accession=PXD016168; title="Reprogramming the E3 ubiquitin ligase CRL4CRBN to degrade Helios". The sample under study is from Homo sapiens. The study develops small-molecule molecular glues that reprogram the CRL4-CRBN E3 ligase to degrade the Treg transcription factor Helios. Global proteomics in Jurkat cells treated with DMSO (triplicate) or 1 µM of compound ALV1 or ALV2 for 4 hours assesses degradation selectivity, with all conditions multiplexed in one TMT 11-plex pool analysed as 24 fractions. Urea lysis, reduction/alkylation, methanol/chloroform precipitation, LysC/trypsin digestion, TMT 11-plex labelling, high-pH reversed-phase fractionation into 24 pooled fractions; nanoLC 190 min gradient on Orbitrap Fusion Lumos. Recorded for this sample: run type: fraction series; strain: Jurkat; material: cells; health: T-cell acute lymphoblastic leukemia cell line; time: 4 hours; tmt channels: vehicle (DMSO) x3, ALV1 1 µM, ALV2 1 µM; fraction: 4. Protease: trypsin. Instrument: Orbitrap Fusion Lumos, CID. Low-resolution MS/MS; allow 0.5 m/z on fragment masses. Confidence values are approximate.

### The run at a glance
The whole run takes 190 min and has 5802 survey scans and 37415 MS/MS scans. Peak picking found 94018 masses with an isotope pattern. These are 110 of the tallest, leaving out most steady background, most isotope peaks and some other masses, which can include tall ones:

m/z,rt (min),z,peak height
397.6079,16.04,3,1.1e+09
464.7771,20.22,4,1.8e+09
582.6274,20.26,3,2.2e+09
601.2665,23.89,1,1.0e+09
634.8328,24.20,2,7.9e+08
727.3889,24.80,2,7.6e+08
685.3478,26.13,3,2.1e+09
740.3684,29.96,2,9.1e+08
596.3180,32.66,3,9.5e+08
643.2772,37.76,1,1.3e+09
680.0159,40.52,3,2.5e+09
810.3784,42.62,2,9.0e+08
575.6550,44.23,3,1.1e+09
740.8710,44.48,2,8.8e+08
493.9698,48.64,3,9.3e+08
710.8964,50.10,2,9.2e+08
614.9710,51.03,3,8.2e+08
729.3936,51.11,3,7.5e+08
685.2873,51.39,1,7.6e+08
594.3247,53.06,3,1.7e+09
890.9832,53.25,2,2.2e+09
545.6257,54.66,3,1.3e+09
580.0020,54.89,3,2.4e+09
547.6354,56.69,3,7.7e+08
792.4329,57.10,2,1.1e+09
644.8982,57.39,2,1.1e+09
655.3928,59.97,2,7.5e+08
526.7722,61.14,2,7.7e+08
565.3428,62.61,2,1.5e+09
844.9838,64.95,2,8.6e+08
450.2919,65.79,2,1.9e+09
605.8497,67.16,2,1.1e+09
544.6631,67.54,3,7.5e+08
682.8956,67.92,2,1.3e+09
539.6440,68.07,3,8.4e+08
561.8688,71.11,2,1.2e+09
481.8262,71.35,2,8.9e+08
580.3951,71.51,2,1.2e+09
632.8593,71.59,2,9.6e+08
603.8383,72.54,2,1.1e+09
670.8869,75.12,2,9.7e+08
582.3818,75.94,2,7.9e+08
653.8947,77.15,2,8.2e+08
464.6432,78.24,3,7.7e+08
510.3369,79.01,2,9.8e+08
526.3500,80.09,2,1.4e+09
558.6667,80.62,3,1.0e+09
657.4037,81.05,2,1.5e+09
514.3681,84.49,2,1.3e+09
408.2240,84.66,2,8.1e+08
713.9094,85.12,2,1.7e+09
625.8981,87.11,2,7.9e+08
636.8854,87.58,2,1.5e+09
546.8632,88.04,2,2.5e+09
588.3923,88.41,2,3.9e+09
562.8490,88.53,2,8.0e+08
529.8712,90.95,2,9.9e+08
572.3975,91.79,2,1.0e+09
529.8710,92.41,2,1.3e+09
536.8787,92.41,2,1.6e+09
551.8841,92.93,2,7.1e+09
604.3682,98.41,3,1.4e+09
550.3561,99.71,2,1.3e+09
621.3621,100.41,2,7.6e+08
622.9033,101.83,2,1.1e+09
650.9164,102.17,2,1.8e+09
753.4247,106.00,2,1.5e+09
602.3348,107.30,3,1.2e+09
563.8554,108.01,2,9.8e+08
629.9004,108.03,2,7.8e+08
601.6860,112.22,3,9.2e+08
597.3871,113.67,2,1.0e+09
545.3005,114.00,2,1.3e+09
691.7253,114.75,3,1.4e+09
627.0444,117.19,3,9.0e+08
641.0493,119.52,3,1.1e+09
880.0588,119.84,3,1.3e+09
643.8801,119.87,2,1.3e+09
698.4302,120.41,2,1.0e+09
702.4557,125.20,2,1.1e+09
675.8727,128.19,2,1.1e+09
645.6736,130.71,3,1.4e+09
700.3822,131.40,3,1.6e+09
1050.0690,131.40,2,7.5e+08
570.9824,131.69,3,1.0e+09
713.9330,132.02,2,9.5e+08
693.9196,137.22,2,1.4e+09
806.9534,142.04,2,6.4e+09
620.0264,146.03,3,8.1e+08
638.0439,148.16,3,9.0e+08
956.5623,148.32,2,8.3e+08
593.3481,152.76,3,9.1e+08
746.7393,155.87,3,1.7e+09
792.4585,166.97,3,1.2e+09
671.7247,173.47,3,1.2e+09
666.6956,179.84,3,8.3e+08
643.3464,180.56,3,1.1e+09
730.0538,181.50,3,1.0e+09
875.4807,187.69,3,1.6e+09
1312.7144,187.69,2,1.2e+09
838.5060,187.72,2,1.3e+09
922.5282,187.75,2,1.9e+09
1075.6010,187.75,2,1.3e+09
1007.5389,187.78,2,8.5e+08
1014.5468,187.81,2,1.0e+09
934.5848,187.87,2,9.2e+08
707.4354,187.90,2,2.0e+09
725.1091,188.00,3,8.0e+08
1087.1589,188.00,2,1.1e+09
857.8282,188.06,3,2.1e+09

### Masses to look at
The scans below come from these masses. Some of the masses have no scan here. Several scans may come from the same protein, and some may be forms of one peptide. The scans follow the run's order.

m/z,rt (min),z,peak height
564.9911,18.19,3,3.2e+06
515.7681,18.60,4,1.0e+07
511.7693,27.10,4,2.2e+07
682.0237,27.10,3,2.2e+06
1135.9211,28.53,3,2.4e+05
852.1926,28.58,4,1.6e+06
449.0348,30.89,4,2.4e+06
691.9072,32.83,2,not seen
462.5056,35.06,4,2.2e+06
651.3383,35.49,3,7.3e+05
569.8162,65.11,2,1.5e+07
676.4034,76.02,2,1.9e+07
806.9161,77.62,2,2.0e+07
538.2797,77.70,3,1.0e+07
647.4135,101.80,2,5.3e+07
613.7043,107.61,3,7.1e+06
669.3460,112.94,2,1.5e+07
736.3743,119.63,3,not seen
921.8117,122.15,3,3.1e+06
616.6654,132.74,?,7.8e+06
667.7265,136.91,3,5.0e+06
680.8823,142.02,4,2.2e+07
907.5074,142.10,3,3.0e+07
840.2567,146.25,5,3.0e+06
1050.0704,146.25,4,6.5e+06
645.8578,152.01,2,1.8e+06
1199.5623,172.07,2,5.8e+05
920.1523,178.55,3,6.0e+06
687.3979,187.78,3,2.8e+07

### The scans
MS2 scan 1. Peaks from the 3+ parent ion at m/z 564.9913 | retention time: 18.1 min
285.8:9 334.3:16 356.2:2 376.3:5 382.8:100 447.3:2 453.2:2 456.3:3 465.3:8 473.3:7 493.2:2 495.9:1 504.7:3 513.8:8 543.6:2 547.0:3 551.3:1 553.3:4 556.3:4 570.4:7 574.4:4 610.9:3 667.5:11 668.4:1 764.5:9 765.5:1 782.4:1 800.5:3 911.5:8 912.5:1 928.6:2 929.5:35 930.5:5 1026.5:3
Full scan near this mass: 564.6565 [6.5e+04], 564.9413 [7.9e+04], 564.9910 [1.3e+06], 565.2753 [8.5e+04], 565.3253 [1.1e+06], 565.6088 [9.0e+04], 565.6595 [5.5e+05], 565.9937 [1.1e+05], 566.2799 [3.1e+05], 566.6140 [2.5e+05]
Fragment annotation:
b5-H2O++ 356.2
y1+ 376.3
y4++ 382.8
b7++ 465.3
y2+ 473.3
b9++ 610.9
y4+ 764.5
y4+ isotope 765.5
b6+ 800.5
b7-H2O+ 911.5
b7-H2O+ isotope 912.5
b7+ 929.5
b7+ isotope 930.5
Hits:
1) [+229.1629]-ESGLLAEQYPK[+229.1629], fairly high

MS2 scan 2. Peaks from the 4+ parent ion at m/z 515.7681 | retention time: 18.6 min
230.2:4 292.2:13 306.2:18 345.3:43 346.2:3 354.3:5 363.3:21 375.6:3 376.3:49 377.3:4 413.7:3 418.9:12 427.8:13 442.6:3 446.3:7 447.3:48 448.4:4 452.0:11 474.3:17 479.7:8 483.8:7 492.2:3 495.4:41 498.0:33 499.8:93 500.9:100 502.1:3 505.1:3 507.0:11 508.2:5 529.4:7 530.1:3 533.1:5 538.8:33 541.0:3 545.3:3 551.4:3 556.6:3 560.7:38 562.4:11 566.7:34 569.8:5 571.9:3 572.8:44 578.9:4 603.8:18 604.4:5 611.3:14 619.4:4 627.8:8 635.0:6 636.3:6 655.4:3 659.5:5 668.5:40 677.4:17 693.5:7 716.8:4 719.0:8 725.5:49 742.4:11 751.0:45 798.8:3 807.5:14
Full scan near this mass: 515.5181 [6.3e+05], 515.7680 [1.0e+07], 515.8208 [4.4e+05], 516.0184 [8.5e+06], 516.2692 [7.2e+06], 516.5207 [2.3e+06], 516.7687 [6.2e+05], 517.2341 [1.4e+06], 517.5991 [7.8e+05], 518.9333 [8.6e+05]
Fragment annotation:
b3++ 306.2
b1+ 345.3
b4++ 363.3
y1+ 376.3
y1+ isotope 377.3
b8+++ or b5-H2O++ 418.9
b5++ 427.8
y2+ 447.3
y2+ isotope 448.4
b2+ 474.3
b10+++ 500.9
y12+++ 572.8
y8++ 603.8
b3+ 611.3
b8++ 627.8
y9++ 668.5
b9++ 677.4
y10++ 725.5
b10++ 751.0
b11++ 807.5
Hits:
1) [+229.1629]-DEHNEERDVM[+15.9949]LAK[+229.1629], high

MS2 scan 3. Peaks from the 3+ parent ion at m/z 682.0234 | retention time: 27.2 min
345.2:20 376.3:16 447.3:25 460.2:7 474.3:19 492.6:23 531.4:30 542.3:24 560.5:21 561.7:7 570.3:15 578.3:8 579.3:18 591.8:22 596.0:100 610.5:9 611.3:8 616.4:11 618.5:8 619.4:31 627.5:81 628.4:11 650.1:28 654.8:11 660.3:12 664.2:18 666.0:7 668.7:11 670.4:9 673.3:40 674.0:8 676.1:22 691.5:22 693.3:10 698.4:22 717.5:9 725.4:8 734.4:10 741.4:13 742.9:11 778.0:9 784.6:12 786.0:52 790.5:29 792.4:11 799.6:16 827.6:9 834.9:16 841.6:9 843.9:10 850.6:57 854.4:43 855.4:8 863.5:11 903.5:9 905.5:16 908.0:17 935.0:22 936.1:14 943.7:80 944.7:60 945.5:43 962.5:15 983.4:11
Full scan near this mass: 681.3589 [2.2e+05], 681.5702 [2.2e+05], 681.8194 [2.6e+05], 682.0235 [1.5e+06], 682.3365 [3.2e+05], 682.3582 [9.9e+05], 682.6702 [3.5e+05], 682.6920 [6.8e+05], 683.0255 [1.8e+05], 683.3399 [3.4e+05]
Relative to scan 2, this peptide measures about 15.99 Da lighter. The peaks in common include that scan's b1+, b2+, y1+ and y2+. Moved by the same mass, divided by the ion's charge: scan 2's b10++ to 742.9, b11++ to 799.6, y8++ to 596.0, y9++ to 660.3, y10++ to 717.5.
Fragment annotation:
b1+ 345.2
y1+ 376.3
y2+ 447.3
b2+ 474.3
y7++ 531.4
y3+ 560.5
b7++ 570.3
y8++ 596.0
y9++ 660.3
p-H2O+++ 676.1
y4+ 691.5
y10++ 717.5
b4+ 725.4
b10++ 742.9
y11++ 786.0
y5+ 790.5
b11++ 799.6
b12++ 834.9
y12++ 850.6
b5+ 854.4
b5+ isotope 855.4
y6+ 905.5
b6+ 983.4
Hits:
1) [+229.1629]-DEHNEERDVMLAK[+229.1629], high

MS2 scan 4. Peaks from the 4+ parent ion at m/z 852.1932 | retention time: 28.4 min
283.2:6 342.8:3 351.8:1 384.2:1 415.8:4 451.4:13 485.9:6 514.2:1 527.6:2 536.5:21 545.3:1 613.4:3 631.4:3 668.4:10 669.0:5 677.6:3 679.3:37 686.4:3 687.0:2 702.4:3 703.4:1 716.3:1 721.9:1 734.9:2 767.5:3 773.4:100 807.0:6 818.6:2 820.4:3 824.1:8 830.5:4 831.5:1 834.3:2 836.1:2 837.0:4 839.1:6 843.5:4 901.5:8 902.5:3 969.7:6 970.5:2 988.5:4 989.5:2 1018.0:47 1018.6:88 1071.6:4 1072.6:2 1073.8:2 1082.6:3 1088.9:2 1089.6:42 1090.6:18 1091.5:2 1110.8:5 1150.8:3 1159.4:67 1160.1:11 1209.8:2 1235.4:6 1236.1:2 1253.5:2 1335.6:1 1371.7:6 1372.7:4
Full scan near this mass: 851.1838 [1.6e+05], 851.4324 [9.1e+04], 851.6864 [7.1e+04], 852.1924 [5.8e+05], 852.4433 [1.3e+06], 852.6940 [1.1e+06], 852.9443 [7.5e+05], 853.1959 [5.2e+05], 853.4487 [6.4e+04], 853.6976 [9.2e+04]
Fragment annotation:
b7++ 451.4
b9-H2O++ 536.5
b4-H2O+ 613.4
b4+ 631.4
y20+++ 679.3
b5+ 702.4
b5+ isotope 703.4
y23+++ 773.4
b6+ 830.5
b6+ isotope 831.5
b7+ 901.5
b7+ isotope 902.5
y19++ 969.7
b8+ 988.5
b8+ isotope 989.5
y20++ 1018.0
b9-H2O+ 1071.6
b9+ 1089.6
b9+ isotope 1090.6
y22++ 1110.8
y23++ 1159.4
b12+ 1371.7
Hits:
1) [+229.1629]-AQTTAQASTPGQPPPQPQAPSHAAGQSALPQR, fairly high

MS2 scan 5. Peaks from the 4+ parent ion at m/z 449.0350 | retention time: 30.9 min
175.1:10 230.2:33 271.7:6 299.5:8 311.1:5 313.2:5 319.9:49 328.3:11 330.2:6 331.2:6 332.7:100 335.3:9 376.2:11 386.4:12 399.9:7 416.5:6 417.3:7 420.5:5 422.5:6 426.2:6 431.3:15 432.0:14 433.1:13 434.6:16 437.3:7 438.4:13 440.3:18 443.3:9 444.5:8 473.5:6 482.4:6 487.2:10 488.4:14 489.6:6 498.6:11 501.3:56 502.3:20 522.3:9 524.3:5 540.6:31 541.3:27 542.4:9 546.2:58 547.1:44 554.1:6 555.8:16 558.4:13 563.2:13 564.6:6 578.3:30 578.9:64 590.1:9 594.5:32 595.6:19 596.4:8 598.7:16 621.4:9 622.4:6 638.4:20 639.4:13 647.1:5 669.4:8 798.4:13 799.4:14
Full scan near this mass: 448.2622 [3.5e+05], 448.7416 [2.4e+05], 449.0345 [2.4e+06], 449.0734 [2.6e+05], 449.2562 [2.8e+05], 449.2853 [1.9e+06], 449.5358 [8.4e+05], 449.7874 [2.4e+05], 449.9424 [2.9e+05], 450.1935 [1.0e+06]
Fragment annotation:
y1+ 175.1
y2-H2O+ 313.2
y5++ 319.9
y6+++ 332.7
b6++ 399.9
y9+++ 432.0
y6++ 498.6
b3+ 501.3
b3+ isotope 502.3
y4-NH3+ 524.3
b11+++ 540.6
y4+ 541.3
y4+ isotope 542.4
y7++ 563.2
b7++ 578.3
y8++ 598.7
y5-NH3+ 621.4
y5+ 638.4
y9++ 647.1
b5+ 669.4
b6+ 798.4
Hits:
1) [+229.1629]-TLGPAEK[+229.1629]PPLRR, high

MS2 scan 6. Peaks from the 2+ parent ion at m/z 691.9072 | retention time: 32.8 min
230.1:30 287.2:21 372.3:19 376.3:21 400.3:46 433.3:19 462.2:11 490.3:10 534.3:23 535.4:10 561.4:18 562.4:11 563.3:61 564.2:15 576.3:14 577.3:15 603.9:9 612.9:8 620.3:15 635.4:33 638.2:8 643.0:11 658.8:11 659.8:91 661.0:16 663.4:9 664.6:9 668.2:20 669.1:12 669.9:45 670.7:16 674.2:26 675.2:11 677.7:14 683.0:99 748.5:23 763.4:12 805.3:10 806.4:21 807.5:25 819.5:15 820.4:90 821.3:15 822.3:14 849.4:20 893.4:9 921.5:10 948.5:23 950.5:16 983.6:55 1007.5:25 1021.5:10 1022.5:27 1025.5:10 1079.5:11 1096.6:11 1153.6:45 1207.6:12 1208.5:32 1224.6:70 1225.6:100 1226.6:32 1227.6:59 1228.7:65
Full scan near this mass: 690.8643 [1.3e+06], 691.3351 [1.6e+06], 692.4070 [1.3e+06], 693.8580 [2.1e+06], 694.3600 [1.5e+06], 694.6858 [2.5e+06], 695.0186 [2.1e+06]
Fragment annotation: none
Hits: no reliable match

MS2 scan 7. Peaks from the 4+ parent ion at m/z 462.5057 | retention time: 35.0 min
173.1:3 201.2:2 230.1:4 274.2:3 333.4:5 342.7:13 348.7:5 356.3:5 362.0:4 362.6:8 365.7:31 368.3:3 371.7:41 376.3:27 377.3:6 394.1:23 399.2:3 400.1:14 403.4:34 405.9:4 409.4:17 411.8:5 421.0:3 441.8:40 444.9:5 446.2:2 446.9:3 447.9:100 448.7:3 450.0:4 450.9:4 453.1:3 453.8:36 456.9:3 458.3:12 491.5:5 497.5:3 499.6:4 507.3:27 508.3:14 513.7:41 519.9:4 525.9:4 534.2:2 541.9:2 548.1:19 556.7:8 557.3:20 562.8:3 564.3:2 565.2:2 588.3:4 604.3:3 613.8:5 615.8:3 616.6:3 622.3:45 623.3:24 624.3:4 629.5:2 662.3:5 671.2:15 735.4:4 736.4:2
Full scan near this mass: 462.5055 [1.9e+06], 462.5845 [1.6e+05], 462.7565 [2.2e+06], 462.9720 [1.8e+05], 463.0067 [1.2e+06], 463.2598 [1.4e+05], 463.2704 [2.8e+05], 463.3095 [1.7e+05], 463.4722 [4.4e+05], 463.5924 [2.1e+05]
Fragment annotation:
b7+++ 342.7
b8+++ 371.7
y1+ 376.3
y1+ isotope 377.3
b9+++ 409.4
b10+++ 447.9
p-H2O++++ 458.3
y2+ 507.3
b7++ 513.7
b8++ 556.7
y3+ 622.3
y3+ isotope 623.3
b10++ 671.2
y4+ 735.4
Hits:
1) [+229.1629]-RPGNFSHSLDMK[+229.1629], high

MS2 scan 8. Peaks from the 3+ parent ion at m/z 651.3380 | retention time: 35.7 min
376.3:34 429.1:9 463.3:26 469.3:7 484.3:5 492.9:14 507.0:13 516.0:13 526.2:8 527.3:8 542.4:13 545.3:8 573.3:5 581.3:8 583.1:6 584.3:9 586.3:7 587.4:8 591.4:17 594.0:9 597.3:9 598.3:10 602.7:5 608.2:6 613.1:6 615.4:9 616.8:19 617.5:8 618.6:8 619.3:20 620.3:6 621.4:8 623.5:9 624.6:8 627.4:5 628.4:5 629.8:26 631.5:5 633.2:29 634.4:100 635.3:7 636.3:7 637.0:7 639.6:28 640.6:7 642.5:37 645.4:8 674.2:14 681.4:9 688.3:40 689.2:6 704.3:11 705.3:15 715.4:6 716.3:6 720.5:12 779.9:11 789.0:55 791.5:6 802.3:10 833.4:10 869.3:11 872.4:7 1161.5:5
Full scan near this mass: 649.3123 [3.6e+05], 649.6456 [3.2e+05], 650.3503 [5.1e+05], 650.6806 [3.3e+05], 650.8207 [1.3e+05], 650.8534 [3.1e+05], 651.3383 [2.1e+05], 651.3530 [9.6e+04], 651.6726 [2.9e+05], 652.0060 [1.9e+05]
Fragment annotation:
y1+ 376.3
y2+ 463.3
b2-NH3+ 469.3
b8-H2O++ 507.0
b8++ 516.0
y3-H2O+ 573.3
b9++ 581.3
y9++ 584.3
y3+ 591.4
b10++ 616.8
y10++ 633.2
b11++ 681.4
b4+ 688.3
b4+ isotope 689.2
y4+ 720.5
b13-H2O++ 779.9
b13++ 789.0
y5+ 791.5
b6+ 872.4
b9+ 1161.5
Hits:
1) [+229.1629]-QQAMPSTGMAEQSK[+229.1629], high

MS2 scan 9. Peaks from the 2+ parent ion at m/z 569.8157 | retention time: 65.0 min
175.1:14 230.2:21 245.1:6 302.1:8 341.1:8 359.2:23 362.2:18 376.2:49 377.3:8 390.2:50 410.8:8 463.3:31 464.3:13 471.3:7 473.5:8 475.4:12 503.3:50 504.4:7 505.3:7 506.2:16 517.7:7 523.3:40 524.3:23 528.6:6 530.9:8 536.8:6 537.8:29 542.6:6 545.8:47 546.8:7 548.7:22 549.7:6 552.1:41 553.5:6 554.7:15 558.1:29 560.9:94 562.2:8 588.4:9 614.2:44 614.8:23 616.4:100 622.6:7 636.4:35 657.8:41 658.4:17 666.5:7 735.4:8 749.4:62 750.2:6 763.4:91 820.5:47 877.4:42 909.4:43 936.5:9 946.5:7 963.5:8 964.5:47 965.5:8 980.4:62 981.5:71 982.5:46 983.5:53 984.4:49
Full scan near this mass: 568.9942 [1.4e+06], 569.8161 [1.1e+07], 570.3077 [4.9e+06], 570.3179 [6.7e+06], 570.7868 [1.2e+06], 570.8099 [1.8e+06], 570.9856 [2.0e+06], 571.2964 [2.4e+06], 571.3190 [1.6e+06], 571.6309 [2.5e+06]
Fragment annotation:
y1+ 175.1
y2-NH3+ 245.1
y3-NH3+ 302.1
y4-NH3+ 359.2
a1+ 362.2
y4+ 376.2
y4+ isotope 377.3
b1+ 390.2
a2+ 475.4
b2+ 503.3
b2+ isotope 504.4
y5-NH3+ 506.2
y5+ 523.3
p-H2O++ 560.9
a3+ 588.4
b3+ 616.4
y6+ 636.4
a4+ 735.4
y7+ 749.4
b4+ 763.4
b5+ 820.5
b6+ 877.4
a7+ 936.5
b7-H2O+ 946.5
b7+ 964.5
b7+ isotope 965.5
Hits:
1) [+229.1629]-C[+57.0215]LLFGGSR, high

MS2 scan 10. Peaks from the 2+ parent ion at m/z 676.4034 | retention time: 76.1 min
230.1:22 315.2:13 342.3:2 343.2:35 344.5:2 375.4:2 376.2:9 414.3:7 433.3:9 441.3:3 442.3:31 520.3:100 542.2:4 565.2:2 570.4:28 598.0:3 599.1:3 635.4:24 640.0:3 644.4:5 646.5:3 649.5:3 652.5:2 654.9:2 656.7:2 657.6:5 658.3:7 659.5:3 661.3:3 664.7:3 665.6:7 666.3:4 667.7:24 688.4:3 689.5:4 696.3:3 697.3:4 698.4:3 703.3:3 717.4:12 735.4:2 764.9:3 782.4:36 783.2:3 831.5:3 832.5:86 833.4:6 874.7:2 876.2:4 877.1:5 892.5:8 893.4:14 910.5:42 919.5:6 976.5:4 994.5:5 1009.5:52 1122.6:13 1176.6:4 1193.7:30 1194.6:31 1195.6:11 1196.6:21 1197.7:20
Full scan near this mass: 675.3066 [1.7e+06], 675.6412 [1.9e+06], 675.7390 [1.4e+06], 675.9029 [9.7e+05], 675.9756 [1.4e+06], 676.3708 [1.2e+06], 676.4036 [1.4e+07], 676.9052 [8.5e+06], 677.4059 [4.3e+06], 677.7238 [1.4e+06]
Fragment annotation:
a1+ 315.2
b1+ 343.2
y1+ 376.2
a2+ 414.3
y2+ 433.3
b2+ 442.3
y3+ 520.3
b3+ 570.4
y4+ 635.4
p-H2O++ 667.7
a4+ 689.5
b4+ 717.4
y5+ 782.4
b5+ 832.5
b5+ isotope 833.4
y6-H2O+ 892.5
y6-NH3+ 893.4
y6+ 910.5
b6+ 919.5
b7+ 976.5
y7+ 1009.5
Hits:
1) [+229.1629]-LVQFDSGK[+229.1629], high

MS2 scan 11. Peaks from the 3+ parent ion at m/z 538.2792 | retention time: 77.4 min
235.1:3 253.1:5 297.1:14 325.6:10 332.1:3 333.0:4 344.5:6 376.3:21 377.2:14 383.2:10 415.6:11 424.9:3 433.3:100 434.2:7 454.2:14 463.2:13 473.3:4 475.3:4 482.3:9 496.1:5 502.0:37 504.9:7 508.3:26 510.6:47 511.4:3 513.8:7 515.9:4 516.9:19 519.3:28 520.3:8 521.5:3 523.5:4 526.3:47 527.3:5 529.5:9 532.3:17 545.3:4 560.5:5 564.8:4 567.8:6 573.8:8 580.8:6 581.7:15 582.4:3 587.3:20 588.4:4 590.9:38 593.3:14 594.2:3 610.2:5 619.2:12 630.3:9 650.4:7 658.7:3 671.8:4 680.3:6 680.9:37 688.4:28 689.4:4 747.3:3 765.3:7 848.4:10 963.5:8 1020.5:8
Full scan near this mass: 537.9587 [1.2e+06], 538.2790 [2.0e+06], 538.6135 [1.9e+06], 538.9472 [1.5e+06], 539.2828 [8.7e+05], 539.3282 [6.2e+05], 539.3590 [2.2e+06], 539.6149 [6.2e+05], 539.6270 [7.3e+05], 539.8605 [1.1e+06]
Fragment annotation:
y3++ 297.1
y4++ 325.6
y1+ 376.3
y5++ 383.2
b5-H2O++ 415.6
b5++ 424.9
y2+ 433.3
y2+ isotope 434.2
y6-H2O++ 454.2
y6++ 463.2
b6++ 482.3
b7-H2O++ 502.0
b7++ 510.6
y7++ 513.8
p-H2O+++ 532.3
b8-H2O++ 581.7
b3+ 587.3
b3+ isotope 588.4
b8++ 590.9
y3+ 593.3
y3+ isotope 594.2
b9++ or y9++ 619.2
y4+ 650.4
b4+ 688.4
b4+ isotope 689.4
y5+ 765.3
b5+ 848.4
b6+ 963.5
b7+ 1020.5
Hits:
1) [+229.1629]-FPLTC[+57.0215]DGC[+57.0215]GK[+229.1629], high

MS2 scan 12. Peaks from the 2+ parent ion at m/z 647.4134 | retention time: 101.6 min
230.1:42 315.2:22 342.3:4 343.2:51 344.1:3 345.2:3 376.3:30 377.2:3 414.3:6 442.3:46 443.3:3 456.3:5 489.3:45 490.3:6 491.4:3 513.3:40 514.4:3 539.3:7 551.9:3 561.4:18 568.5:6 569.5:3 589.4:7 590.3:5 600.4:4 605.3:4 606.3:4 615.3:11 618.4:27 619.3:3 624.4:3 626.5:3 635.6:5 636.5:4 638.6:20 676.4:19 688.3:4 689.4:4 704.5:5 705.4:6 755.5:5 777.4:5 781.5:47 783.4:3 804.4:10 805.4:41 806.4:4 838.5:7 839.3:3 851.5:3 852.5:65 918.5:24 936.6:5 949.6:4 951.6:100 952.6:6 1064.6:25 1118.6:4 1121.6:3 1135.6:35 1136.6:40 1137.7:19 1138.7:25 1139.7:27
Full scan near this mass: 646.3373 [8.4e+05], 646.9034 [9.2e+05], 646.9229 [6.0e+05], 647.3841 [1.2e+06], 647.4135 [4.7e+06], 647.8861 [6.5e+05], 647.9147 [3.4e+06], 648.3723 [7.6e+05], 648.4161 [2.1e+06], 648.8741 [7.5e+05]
Fragment annotation:
a1+ 315.2
b1+ 343.2
y1+ 376.3
y1+ isotope 377.2
a2+ 414.3
b2+ 442.3
b2+ isotope 443.3
y2+ 489.3
y2+ isotope 490.3
b3+ 513.3
b3+ isotope 514.4
y3-H2O+ 600.4
y3+ 618.4
y3+ isotope 619.3
p-H2O++ 638.6
b4+ 676.4
y4+ 781.5
b5+ 805.4
b5+ isotope 806.4
y5+ 852.5
b6+ 918.5
y6+ 951.6
y6+ isotope 952.6
Hits:
1) [+229.1629]-IVAYELK[+229.1629], high

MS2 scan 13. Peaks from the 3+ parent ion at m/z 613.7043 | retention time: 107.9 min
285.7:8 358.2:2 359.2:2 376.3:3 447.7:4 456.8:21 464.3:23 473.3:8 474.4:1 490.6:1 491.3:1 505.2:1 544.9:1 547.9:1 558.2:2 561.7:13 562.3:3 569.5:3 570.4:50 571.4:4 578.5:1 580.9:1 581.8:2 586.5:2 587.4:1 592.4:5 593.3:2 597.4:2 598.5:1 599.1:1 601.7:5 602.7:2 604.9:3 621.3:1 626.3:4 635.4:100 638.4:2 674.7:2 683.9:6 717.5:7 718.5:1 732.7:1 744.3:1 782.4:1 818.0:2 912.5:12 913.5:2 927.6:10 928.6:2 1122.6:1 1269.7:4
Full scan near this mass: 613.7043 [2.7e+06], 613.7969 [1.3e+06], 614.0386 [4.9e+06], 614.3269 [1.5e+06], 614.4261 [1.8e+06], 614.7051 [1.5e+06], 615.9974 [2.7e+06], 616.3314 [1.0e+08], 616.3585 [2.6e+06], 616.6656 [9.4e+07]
Fragment annotation:
y3++ 285.7
y1+ 376.3
b6-H2O++ 447.7
b6++ 456.8
y6++ 464.3
y2+ 473.3
y2+ isotope 474.4
b8++ 561.7
y3+ 570.4
y3+ isotope 571.4
b9-H2O++ 626.3
b9++ 635.4
y4+ 717.5
y4+ isotope 718.5
b6+ 912.5
b6+ isotope 913.5
y6+ 927.6
y6+ isotope 928.6
b8+ 1122.6
b9+ 1269.7
Hits:
1) K[+229.1629]PPC[+57.0215]SLPLFPPK[+229.1629], low
2) [+229.1629]-KPPC[+57.0215]SLPLFPPK[+229.1629], low

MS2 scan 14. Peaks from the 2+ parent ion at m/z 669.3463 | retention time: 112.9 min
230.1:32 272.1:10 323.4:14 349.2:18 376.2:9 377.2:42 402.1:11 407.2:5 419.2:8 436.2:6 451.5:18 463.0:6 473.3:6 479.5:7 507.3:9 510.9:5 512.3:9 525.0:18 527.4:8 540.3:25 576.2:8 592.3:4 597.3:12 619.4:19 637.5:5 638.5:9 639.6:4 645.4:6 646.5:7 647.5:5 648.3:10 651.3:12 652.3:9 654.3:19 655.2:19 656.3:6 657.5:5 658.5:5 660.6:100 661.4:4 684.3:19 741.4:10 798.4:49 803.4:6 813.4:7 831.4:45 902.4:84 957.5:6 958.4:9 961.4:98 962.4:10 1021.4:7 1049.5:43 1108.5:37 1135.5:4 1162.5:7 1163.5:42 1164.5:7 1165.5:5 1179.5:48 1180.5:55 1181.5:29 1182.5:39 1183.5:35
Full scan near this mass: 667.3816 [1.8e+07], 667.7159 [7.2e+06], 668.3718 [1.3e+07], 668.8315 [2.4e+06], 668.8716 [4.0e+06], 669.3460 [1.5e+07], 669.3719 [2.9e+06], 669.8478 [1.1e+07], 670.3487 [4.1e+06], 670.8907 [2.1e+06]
Fragment annotation:
y2-NH3+ 272.1
a1+ 349.2
b1+ 377.2
y3-NH3+ 419.2
y3+ 436.2
y4+ 507.3
a2+ 512.3
b2+ 540.3
b3+ 597.3
y5+ 654.3
p-H2O++ 660.6
b4+ 684.3
y6+ 741.4
y7+ 798.4
a5+ 803.4
b5-H2O+ 813.4
b5+ 831.4
b6+ 902.4
y8+ 961.4
y8+ isotope 962.4
a7+ 1021.4
b7+ 1049.5
a8+ 1135.5
b8+ 1163.5
b8+ isotope 1164.5
Hits:
1) [+229.1629]-FYGSFAFNR, high

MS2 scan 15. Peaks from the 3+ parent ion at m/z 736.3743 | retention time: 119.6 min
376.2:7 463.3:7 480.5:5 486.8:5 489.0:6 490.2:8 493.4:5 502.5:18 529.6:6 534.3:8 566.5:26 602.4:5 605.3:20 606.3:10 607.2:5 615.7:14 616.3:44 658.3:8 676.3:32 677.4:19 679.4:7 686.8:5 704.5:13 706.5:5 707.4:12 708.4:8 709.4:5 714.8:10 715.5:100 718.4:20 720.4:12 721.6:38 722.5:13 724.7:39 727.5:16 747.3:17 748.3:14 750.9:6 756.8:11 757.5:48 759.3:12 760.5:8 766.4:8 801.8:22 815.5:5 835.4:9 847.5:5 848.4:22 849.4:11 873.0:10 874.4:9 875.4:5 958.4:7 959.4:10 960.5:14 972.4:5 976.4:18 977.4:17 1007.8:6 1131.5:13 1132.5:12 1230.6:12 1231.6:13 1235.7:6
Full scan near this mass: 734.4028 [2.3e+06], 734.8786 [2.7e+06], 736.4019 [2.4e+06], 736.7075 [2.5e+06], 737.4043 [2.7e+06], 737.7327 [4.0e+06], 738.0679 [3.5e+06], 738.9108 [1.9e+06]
Fragment annotation: none
Hits: no peptide assigned

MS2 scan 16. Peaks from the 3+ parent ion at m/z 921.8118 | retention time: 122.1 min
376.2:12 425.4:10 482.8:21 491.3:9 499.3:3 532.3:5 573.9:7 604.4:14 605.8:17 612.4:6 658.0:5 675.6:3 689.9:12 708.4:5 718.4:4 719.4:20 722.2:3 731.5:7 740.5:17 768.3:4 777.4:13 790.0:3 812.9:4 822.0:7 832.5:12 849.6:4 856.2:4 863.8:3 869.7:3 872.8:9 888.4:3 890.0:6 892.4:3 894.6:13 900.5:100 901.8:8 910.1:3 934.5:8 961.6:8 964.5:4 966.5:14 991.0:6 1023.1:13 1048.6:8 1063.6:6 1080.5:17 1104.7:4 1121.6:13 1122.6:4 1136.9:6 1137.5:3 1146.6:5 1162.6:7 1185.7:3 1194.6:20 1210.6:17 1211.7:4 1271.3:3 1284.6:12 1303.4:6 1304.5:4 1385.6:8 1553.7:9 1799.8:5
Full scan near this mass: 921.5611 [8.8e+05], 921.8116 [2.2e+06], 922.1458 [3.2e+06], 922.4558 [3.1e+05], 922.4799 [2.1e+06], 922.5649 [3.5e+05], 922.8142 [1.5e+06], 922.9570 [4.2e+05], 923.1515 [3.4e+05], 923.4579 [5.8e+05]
Fragment annotation:
y1+ 376.2
b3++ 425.4
b4++ 482.8
y2+ 491.3
b5++ 532.3
y3+ 604.4
b6++ 605.8
b8++ 689.9
y4+ 719.4
b9-H2O++ 731.5
b9++ 740.5
y11++ 777.4
b10-H2O++ 812.9
b10++ 822.0
y5+ 832.5
b3+ 849.6
y13++ 900.5
b11++ 901.8
y6+ 961.6
b4+ 964.5
b12++ 966.5
b13++ 1023.1
b5+ 1063.6
b14++ 1080.5
y7+ 1121.6
y7+ isotope 1122.6
b15++ 1137.5
b16++ or y16++ 1194.6
b6+ 1210.6
b6+ isotope 1211.7
y8+ 1284.6
y9+ 1385.6
y11+ 1553.7
y13+ 1799.8
Hits:
1) [+229.1629]-FK[+229.1629]DDVM[+15.9949]PATYC[+57.0215]EIDLDK[+229.1629], high

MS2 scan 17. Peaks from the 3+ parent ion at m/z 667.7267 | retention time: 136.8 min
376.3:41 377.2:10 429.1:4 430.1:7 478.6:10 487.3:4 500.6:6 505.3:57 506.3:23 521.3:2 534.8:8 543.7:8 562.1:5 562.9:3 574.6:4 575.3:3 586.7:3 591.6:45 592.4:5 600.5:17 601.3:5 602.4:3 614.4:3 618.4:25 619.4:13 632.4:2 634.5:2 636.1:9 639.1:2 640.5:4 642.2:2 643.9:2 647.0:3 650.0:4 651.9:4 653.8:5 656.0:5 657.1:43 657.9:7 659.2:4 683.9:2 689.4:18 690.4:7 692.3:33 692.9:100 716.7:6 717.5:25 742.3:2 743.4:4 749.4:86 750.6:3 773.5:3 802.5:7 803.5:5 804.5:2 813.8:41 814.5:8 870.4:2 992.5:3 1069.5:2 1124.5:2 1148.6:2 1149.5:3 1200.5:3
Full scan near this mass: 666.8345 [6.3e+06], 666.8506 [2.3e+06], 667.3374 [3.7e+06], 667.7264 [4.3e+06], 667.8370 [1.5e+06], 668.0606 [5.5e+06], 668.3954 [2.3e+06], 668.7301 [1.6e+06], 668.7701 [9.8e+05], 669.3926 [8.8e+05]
Fragment annotation:
y1+ 376.3
y1+ isotope 377.2
y2-H2O+ 487.3
y2+ 505.3
y2+ isotope 506.3
b8-H2O++ 534.8
b9-H2O++ 591.6
b9++ 600.5
b4+ 614.4
y3+ 618.4
y3+ isotope 619.4
b10++ 657.1
y4+ 689.4
y4+ isotope 690.4
b11++ 692.3
b12++ 749.4
y5+ 802.5
b13++ 813.8
b6+ 870.4
b8-NH3+ 1069.5
Hits:
1) [+229.1629]-DVVAQQESILALEK[+229.1629], high

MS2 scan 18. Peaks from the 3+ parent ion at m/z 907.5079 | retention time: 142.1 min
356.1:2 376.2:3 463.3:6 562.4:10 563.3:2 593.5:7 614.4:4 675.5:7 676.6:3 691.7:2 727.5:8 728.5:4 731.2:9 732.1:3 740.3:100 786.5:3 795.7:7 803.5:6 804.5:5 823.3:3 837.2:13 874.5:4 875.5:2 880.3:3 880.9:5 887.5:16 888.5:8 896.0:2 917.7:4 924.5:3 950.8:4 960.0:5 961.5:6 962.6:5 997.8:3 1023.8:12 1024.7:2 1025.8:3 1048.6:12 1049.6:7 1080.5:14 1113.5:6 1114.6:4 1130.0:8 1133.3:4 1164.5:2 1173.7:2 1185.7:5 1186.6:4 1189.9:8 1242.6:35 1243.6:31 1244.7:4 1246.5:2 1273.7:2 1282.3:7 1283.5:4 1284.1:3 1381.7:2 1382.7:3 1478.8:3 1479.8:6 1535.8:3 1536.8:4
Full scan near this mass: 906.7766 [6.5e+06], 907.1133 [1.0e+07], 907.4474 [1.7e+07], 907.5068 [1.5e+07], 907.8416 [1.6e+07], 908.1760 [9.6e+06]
Fragment annotation:
y1+ 376.2
y2+ 463.3
y3+ 562.4
y3+ isotope 563.3
y9++ 593.5
b4+ 614.4
y4+ 675.5
y4+ isotope 676.6
b5+ 727.5
b5+ isotope 728.5
y12-H2O++ or y12-NH3++ 731.2
y12++ 740.3
y5-NH3+ 786.5
y5+ 803.5
b13++ 837.2
y6+ 874.5
y6+ isotope 875.5
b6+ 887.5
b6+ isotope 888.5
y7+ 961.5
b17++ 1023.8
y8+ 1048.6
y8+ isotope 1049.6
b18++ or y18-H2O++ 1080.5
b8+ 1113.5
b8+ isotope 1114.6
b19++ 1130.0
y19++ 1133.3
y9+ 1185.7
y9+ isotope 1186.6
y20++ 1189.9
b9+ 1242.6
b9+ isotope 1243.6
y11+ 1381.7
y12+ 1478.8
b12+ 1535.8
Hits:
1) [+229.1629]-LLSALC[+57.0215]PEEPPVHSSAQIVSK[+229.1629], high

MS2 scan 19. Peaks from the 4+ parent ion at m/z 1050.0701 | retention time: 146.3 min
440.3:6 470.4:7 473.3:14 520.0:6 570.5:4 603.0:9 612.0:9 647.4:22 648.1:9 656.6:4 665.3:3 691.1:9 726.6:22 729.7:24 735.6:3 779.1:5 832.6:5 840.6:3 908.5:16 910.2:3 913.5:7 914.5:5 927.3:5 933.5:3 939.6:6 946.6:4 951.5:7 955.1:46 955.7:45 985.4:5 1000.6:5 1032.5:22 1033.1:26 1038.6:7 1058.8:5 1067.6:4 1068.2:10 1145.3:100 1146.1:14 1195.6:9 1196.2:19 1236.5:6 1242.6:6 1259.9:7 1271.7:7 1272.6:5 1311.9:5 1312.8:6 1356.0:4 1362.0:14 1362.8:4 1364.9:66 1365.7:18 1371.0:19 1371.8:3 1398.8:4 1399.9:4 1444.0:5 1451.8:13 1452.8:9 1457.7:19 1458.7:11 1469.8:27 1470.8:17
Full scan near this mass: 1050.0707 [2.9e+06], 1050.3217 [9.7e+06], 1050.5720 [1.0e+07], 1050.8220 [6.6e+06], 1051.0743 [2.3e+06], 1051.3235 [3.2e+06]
Fragment annotation:
y2+ 473.3
y4+ or y12++ 729.7
y13++ 779.1
b5+ 840.6
y6+ 913.5
y6+ isotope 914.5
b6+ 939.6
b16++ 955.1
y7+ 1000.6
y18++ or b18++ 1032.5
b7+ 1038.6
b19++ 1067.6
y19++ 1068.2
y21++ 1145.3
y22++ 1195.6
y23++ 1259.9
y10-H2O+ 1271.7
b10+ 1311.9
b25-H2O++ 1362.0
y25++ 1364.9
b25++ 1371.0
b11+ 1398.8
y27++ 1444.0
b12-H2O+ 1451.8
b12-H2O+ isotope 1452.8
y12+ 1457.7
y12+ isotope 1458.7
b12+ 1469.8
b12+ isotope 1470.8
Hits:
1) [+229.1629]-LIQQQVVTTASAPLQTPGAPNPAQVPASSDSPSQQPK[+229.1629], high

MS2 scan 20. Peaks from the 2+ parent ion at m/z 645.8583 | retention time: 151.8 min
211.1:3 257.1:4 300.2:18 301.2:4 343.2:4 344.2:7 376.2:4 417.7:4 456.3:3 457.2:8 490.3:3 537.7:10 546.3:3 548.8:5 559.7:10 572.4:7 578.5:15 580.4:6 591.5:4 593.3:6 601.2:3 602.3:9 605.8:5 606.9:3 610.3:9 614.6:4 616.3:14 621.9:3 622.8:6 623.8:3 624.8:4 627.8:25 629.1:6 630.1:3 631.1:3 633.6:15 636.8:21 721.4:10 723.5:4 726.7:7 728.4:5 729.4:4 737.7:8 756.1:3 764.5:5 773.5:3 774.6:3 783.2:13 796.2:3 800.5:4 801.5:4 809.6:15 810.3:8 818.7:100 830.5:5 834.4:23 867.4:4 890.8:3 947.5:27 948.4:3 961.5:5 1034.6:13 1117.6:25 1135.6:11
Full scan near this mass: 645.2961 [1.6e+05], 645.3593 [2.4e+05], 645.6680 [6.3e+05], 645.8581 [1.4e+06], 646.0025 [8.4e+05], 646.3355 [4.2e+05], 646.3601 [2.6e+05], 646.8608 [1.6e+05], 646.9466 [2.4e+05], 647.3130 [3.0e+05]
Fragment annotation:
y2+ 257.1
b1+ 343.2
y3+ 344.2
y4+ 457.2
b2+ 490.3
p-H2O++ 636.8
b4+ 721.4
y7+ 801.5
b5+ 834.4
b6+ 947.5
b7+ 1034.6
b8-H2O+ 1117.6
b8+ 1135.6
Hits:
1) [+229.1629]-IFC[+57.0215]AILSTH, high

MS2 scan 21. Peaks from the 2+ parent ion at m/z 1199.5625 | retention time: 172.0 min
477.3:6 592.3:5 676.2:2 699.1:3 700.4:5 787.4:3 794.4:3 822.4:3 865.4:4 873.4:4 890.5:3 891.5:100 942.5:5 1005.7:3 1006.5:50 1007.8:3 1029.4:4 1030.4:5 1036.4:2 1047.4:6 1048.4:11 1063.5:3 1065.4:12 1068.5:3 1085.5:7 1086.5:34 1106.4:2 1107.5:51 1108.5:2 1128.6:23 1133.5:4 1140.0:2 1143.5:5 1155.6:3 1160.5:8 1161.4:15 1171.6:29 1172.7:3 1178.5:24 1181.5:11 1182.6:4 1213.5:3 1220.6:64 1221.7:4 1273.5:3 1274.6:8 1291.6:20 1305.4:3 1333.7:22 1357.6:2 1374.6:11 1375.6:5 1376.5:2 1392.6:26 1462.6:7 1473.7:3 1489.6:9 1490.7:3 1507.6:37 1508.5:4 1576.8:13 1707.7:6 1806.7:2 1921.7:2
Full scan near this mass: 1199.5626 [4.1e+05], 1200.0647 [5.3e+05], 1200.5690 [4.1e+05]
Fragment annotation:
y2+ 477.3
y3+ 592.3
b7+ 822.4
y6-H2O+ 873.4
y6+ 891.5
y7+ 1006.5
b9-H2O+ 1047.4
b9-NH3+ 1048.4
b9+ 1065.4
y8+ 1107.5
y8+ isotope 1108.5
b10-H2O+ 1160.5
b10-NH3+ 1161.4
b10+ 1178.5
y9+ 1220.6
y9+ isotope 1221.7
b11-H2O+ 1273.5
b11-NH3+ 1274.6
b11+ 1291.6
y10+ 1333.7
b12-H2O+ 1374.6
b12+ 1392.6
y11+ 1462.6
b13-H2O+ 1489.6
b13+ 1507.6
b13+ isotope 1508.5
y12+ 1576.8
y13+ 1707.7
b16+ 1806.7
b17+ 1921.7
Hits:
1) GLFDEEMNEILTDPSDDTK[+229.1629], high

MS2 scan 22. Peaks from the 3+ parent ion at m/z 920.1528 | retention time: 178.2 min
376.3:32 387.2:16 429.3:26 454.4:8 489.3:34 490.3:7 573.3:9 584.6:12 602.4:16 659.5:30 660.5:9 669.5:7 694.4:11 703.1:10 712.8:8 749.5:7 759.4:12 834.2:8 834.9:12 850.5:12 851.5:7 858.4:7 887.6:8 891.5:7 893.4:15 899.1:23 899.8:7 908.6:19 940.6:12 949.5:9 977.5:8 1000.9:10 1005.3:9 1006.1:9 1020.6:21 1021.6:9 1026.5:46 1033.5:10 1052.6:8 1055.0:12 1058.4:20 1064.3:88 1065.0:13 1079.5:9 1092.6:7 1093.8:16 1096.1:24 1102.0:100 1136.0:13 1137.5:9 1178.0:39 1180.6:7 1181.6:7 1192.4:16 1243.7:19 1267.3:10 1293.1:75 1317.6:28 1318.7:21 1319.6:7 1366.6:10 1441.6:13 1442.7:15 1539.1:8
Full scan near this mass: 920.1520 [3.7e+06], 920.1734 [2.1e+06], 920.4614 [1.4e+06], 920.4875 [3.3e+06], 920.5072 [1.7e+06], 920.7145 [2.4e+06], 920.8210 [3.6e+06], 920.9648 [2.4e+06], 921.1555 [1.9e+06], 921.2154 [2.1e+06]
Fragment annotation:
y3+ 387.2
b3+ 429.3
y5+ 573.3
y13++ 659.5
y14++ 703.1
y7+ 759.4
b8+ 850.5
b8+ isotope 851.5
y8+ 858.4
b20++ 1000.9
b10+ 1020.6
b10+ isotope 1021.6
b21++ 1058.4
b22++ 1093.8
b23++ 1137.5
b24-H2O++ 1178.0
b11+ 1180.6
b11+ isotope 1181.6
b26++ 1293.1
y13+ 1317.6
y13+ isotope 1318.7
b14+ 1441.6
Hits:
1) [+229.1629]-AGAPGPGLGLC[+57.0215]SSSPTGGFVDASVLVR, high

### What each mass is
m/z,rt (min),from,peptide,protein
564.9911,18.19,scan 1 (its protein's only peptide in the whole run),[+229.1629]-ESGLLAEQYPK[+229.1629],DNAH12 (rests on one peptide)
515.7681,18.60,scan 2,[+229.1629]-DEHNEERDVM[+15.9949]LAK[+229.1629],MCM5
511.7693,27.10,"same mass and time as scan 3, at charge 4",[+229.1629]-DEHNEERDVMLAK[+229.1629],MCM5
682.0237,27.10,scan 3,[+229.1629]-DEHNEERDVMLAK[+229.1629],MCM5
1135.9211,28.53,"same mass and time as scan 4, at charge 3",[+229.1629]-AQTTAQASTPGQPPPQPQAPSHAAGQSALPQR,EP400
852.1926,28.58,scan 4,[+229.1629]-AQTTAQASTPGQPPPQPQAPSHAAGQSALPQR,EP400
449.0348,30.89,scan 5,[+229.1629]-TLGPAEK[+229.1629]PPLRR,RCSD1
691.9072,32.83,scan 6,unknown,-
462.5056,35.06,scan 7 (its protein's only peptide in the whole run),[+229.1629]-RPGNFSHSLDMK[+229.1629],SLC33A1 (rests on one peptide)
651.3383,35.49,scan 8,[+229.1629]-QQAMPSTGMAEQSK[+229.1629],EP400
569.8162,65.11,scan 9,[+229.1629]-C[+57.0215]LLFGGSR,MCM5
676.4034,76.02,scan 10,[+229.1629]-LVQFDSGK[+229.1629],EP400
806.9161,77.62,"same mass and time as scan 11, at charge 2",[+229.1629]-FPLTC[+57.0215]DGC[+57.0215]GK[+229.1629],TRAF2
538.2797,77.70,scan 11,[+229.1629]-FPLTC[+57.0215]DGC[+57.0215]GK[+229.1629],TRAF2
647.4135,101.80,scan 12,[+229.1629]-IVAYELK[+229.1629],TAF2
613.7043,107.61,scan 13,K[+229.1629]PPC[+57.0215]SLPLFPPK[+229.1629] (site uncertain),RCSD1
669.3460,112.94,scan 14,[+229.1629]-FYGSFAFNR,TAF2
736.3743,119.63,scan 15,unknown,-
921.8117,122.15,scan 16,[+229.1629]-FK[+229.1629]DDVM[+15.9949]PATYC[+57.0215]EIDLDK[+229.1629],TM9SF3
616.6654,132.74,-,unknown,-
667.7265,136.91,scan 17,[+229.1629]-DVVAQQESILALEK[+229.1629],TAF2
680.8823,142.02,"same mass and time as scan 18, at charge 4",[+229.1629]-LLSALC[+57.0215]PEEPPVHSSAQIVSK[+229.1629],EIF2B3
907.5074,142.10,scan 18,[+229.1629]-LLSALC[+57.0215]PEEPPVHSSAQIVSK[+229.1629],EIF2B3
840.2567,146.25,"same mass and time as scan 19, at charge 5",[+229.1629]-LIQQQVVTTASAPLQTPGAPNPAQVPASSDSPSQQPK[+229.1629],EP400
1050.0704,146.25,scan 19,[+229.1629]-LIQQQVVTTASAPLQTPGAPNPAQVPASSDSPSQQPK[+229.1629],EP400
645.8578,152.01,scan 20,[+229.1629]-IFC[+57.0215]AILSTH,EP400
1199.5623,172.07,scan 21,GLFDEEMNEILTDPSDDTK[+229.1629],PLEC
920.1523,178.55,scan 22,[+229.1629]-AGAPGPGLGLC[+57.0215]SSSPTGGFVDASVLVR,EP400
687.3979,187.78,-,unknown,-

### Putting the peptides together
- Scans 2, 3 and 9: 2 peptides of DNA replication licensing factor MCM5 (MCM5, P33992). These scans cover residues 355-362 and 522-534 of its 734 residues.
- Scans 4, 8, 10, 19, 20 and 22: 6 peptides of E1A-binding protein p400 (EP400, Q96L91). These scans cover residues 152-178, 505-518, 1556-1587, 1892-1899, 1966-1974 and 3104-3140 of its 3159 residues.
- Scans 5 and 13: 2 peptides of CapZ-interacting protein (RCSD1, Q6JBY9). These scans cover residues 46-57 and 230-241 of its 416 residues.
- Scans 12, 14 and 17: 3 peptides of Transcription initiation factor TFIID subunit 2 (TAF2, Q6P1X5). These scans cover residues 402-408, 531-539 and 658-671 of its 1199 residues.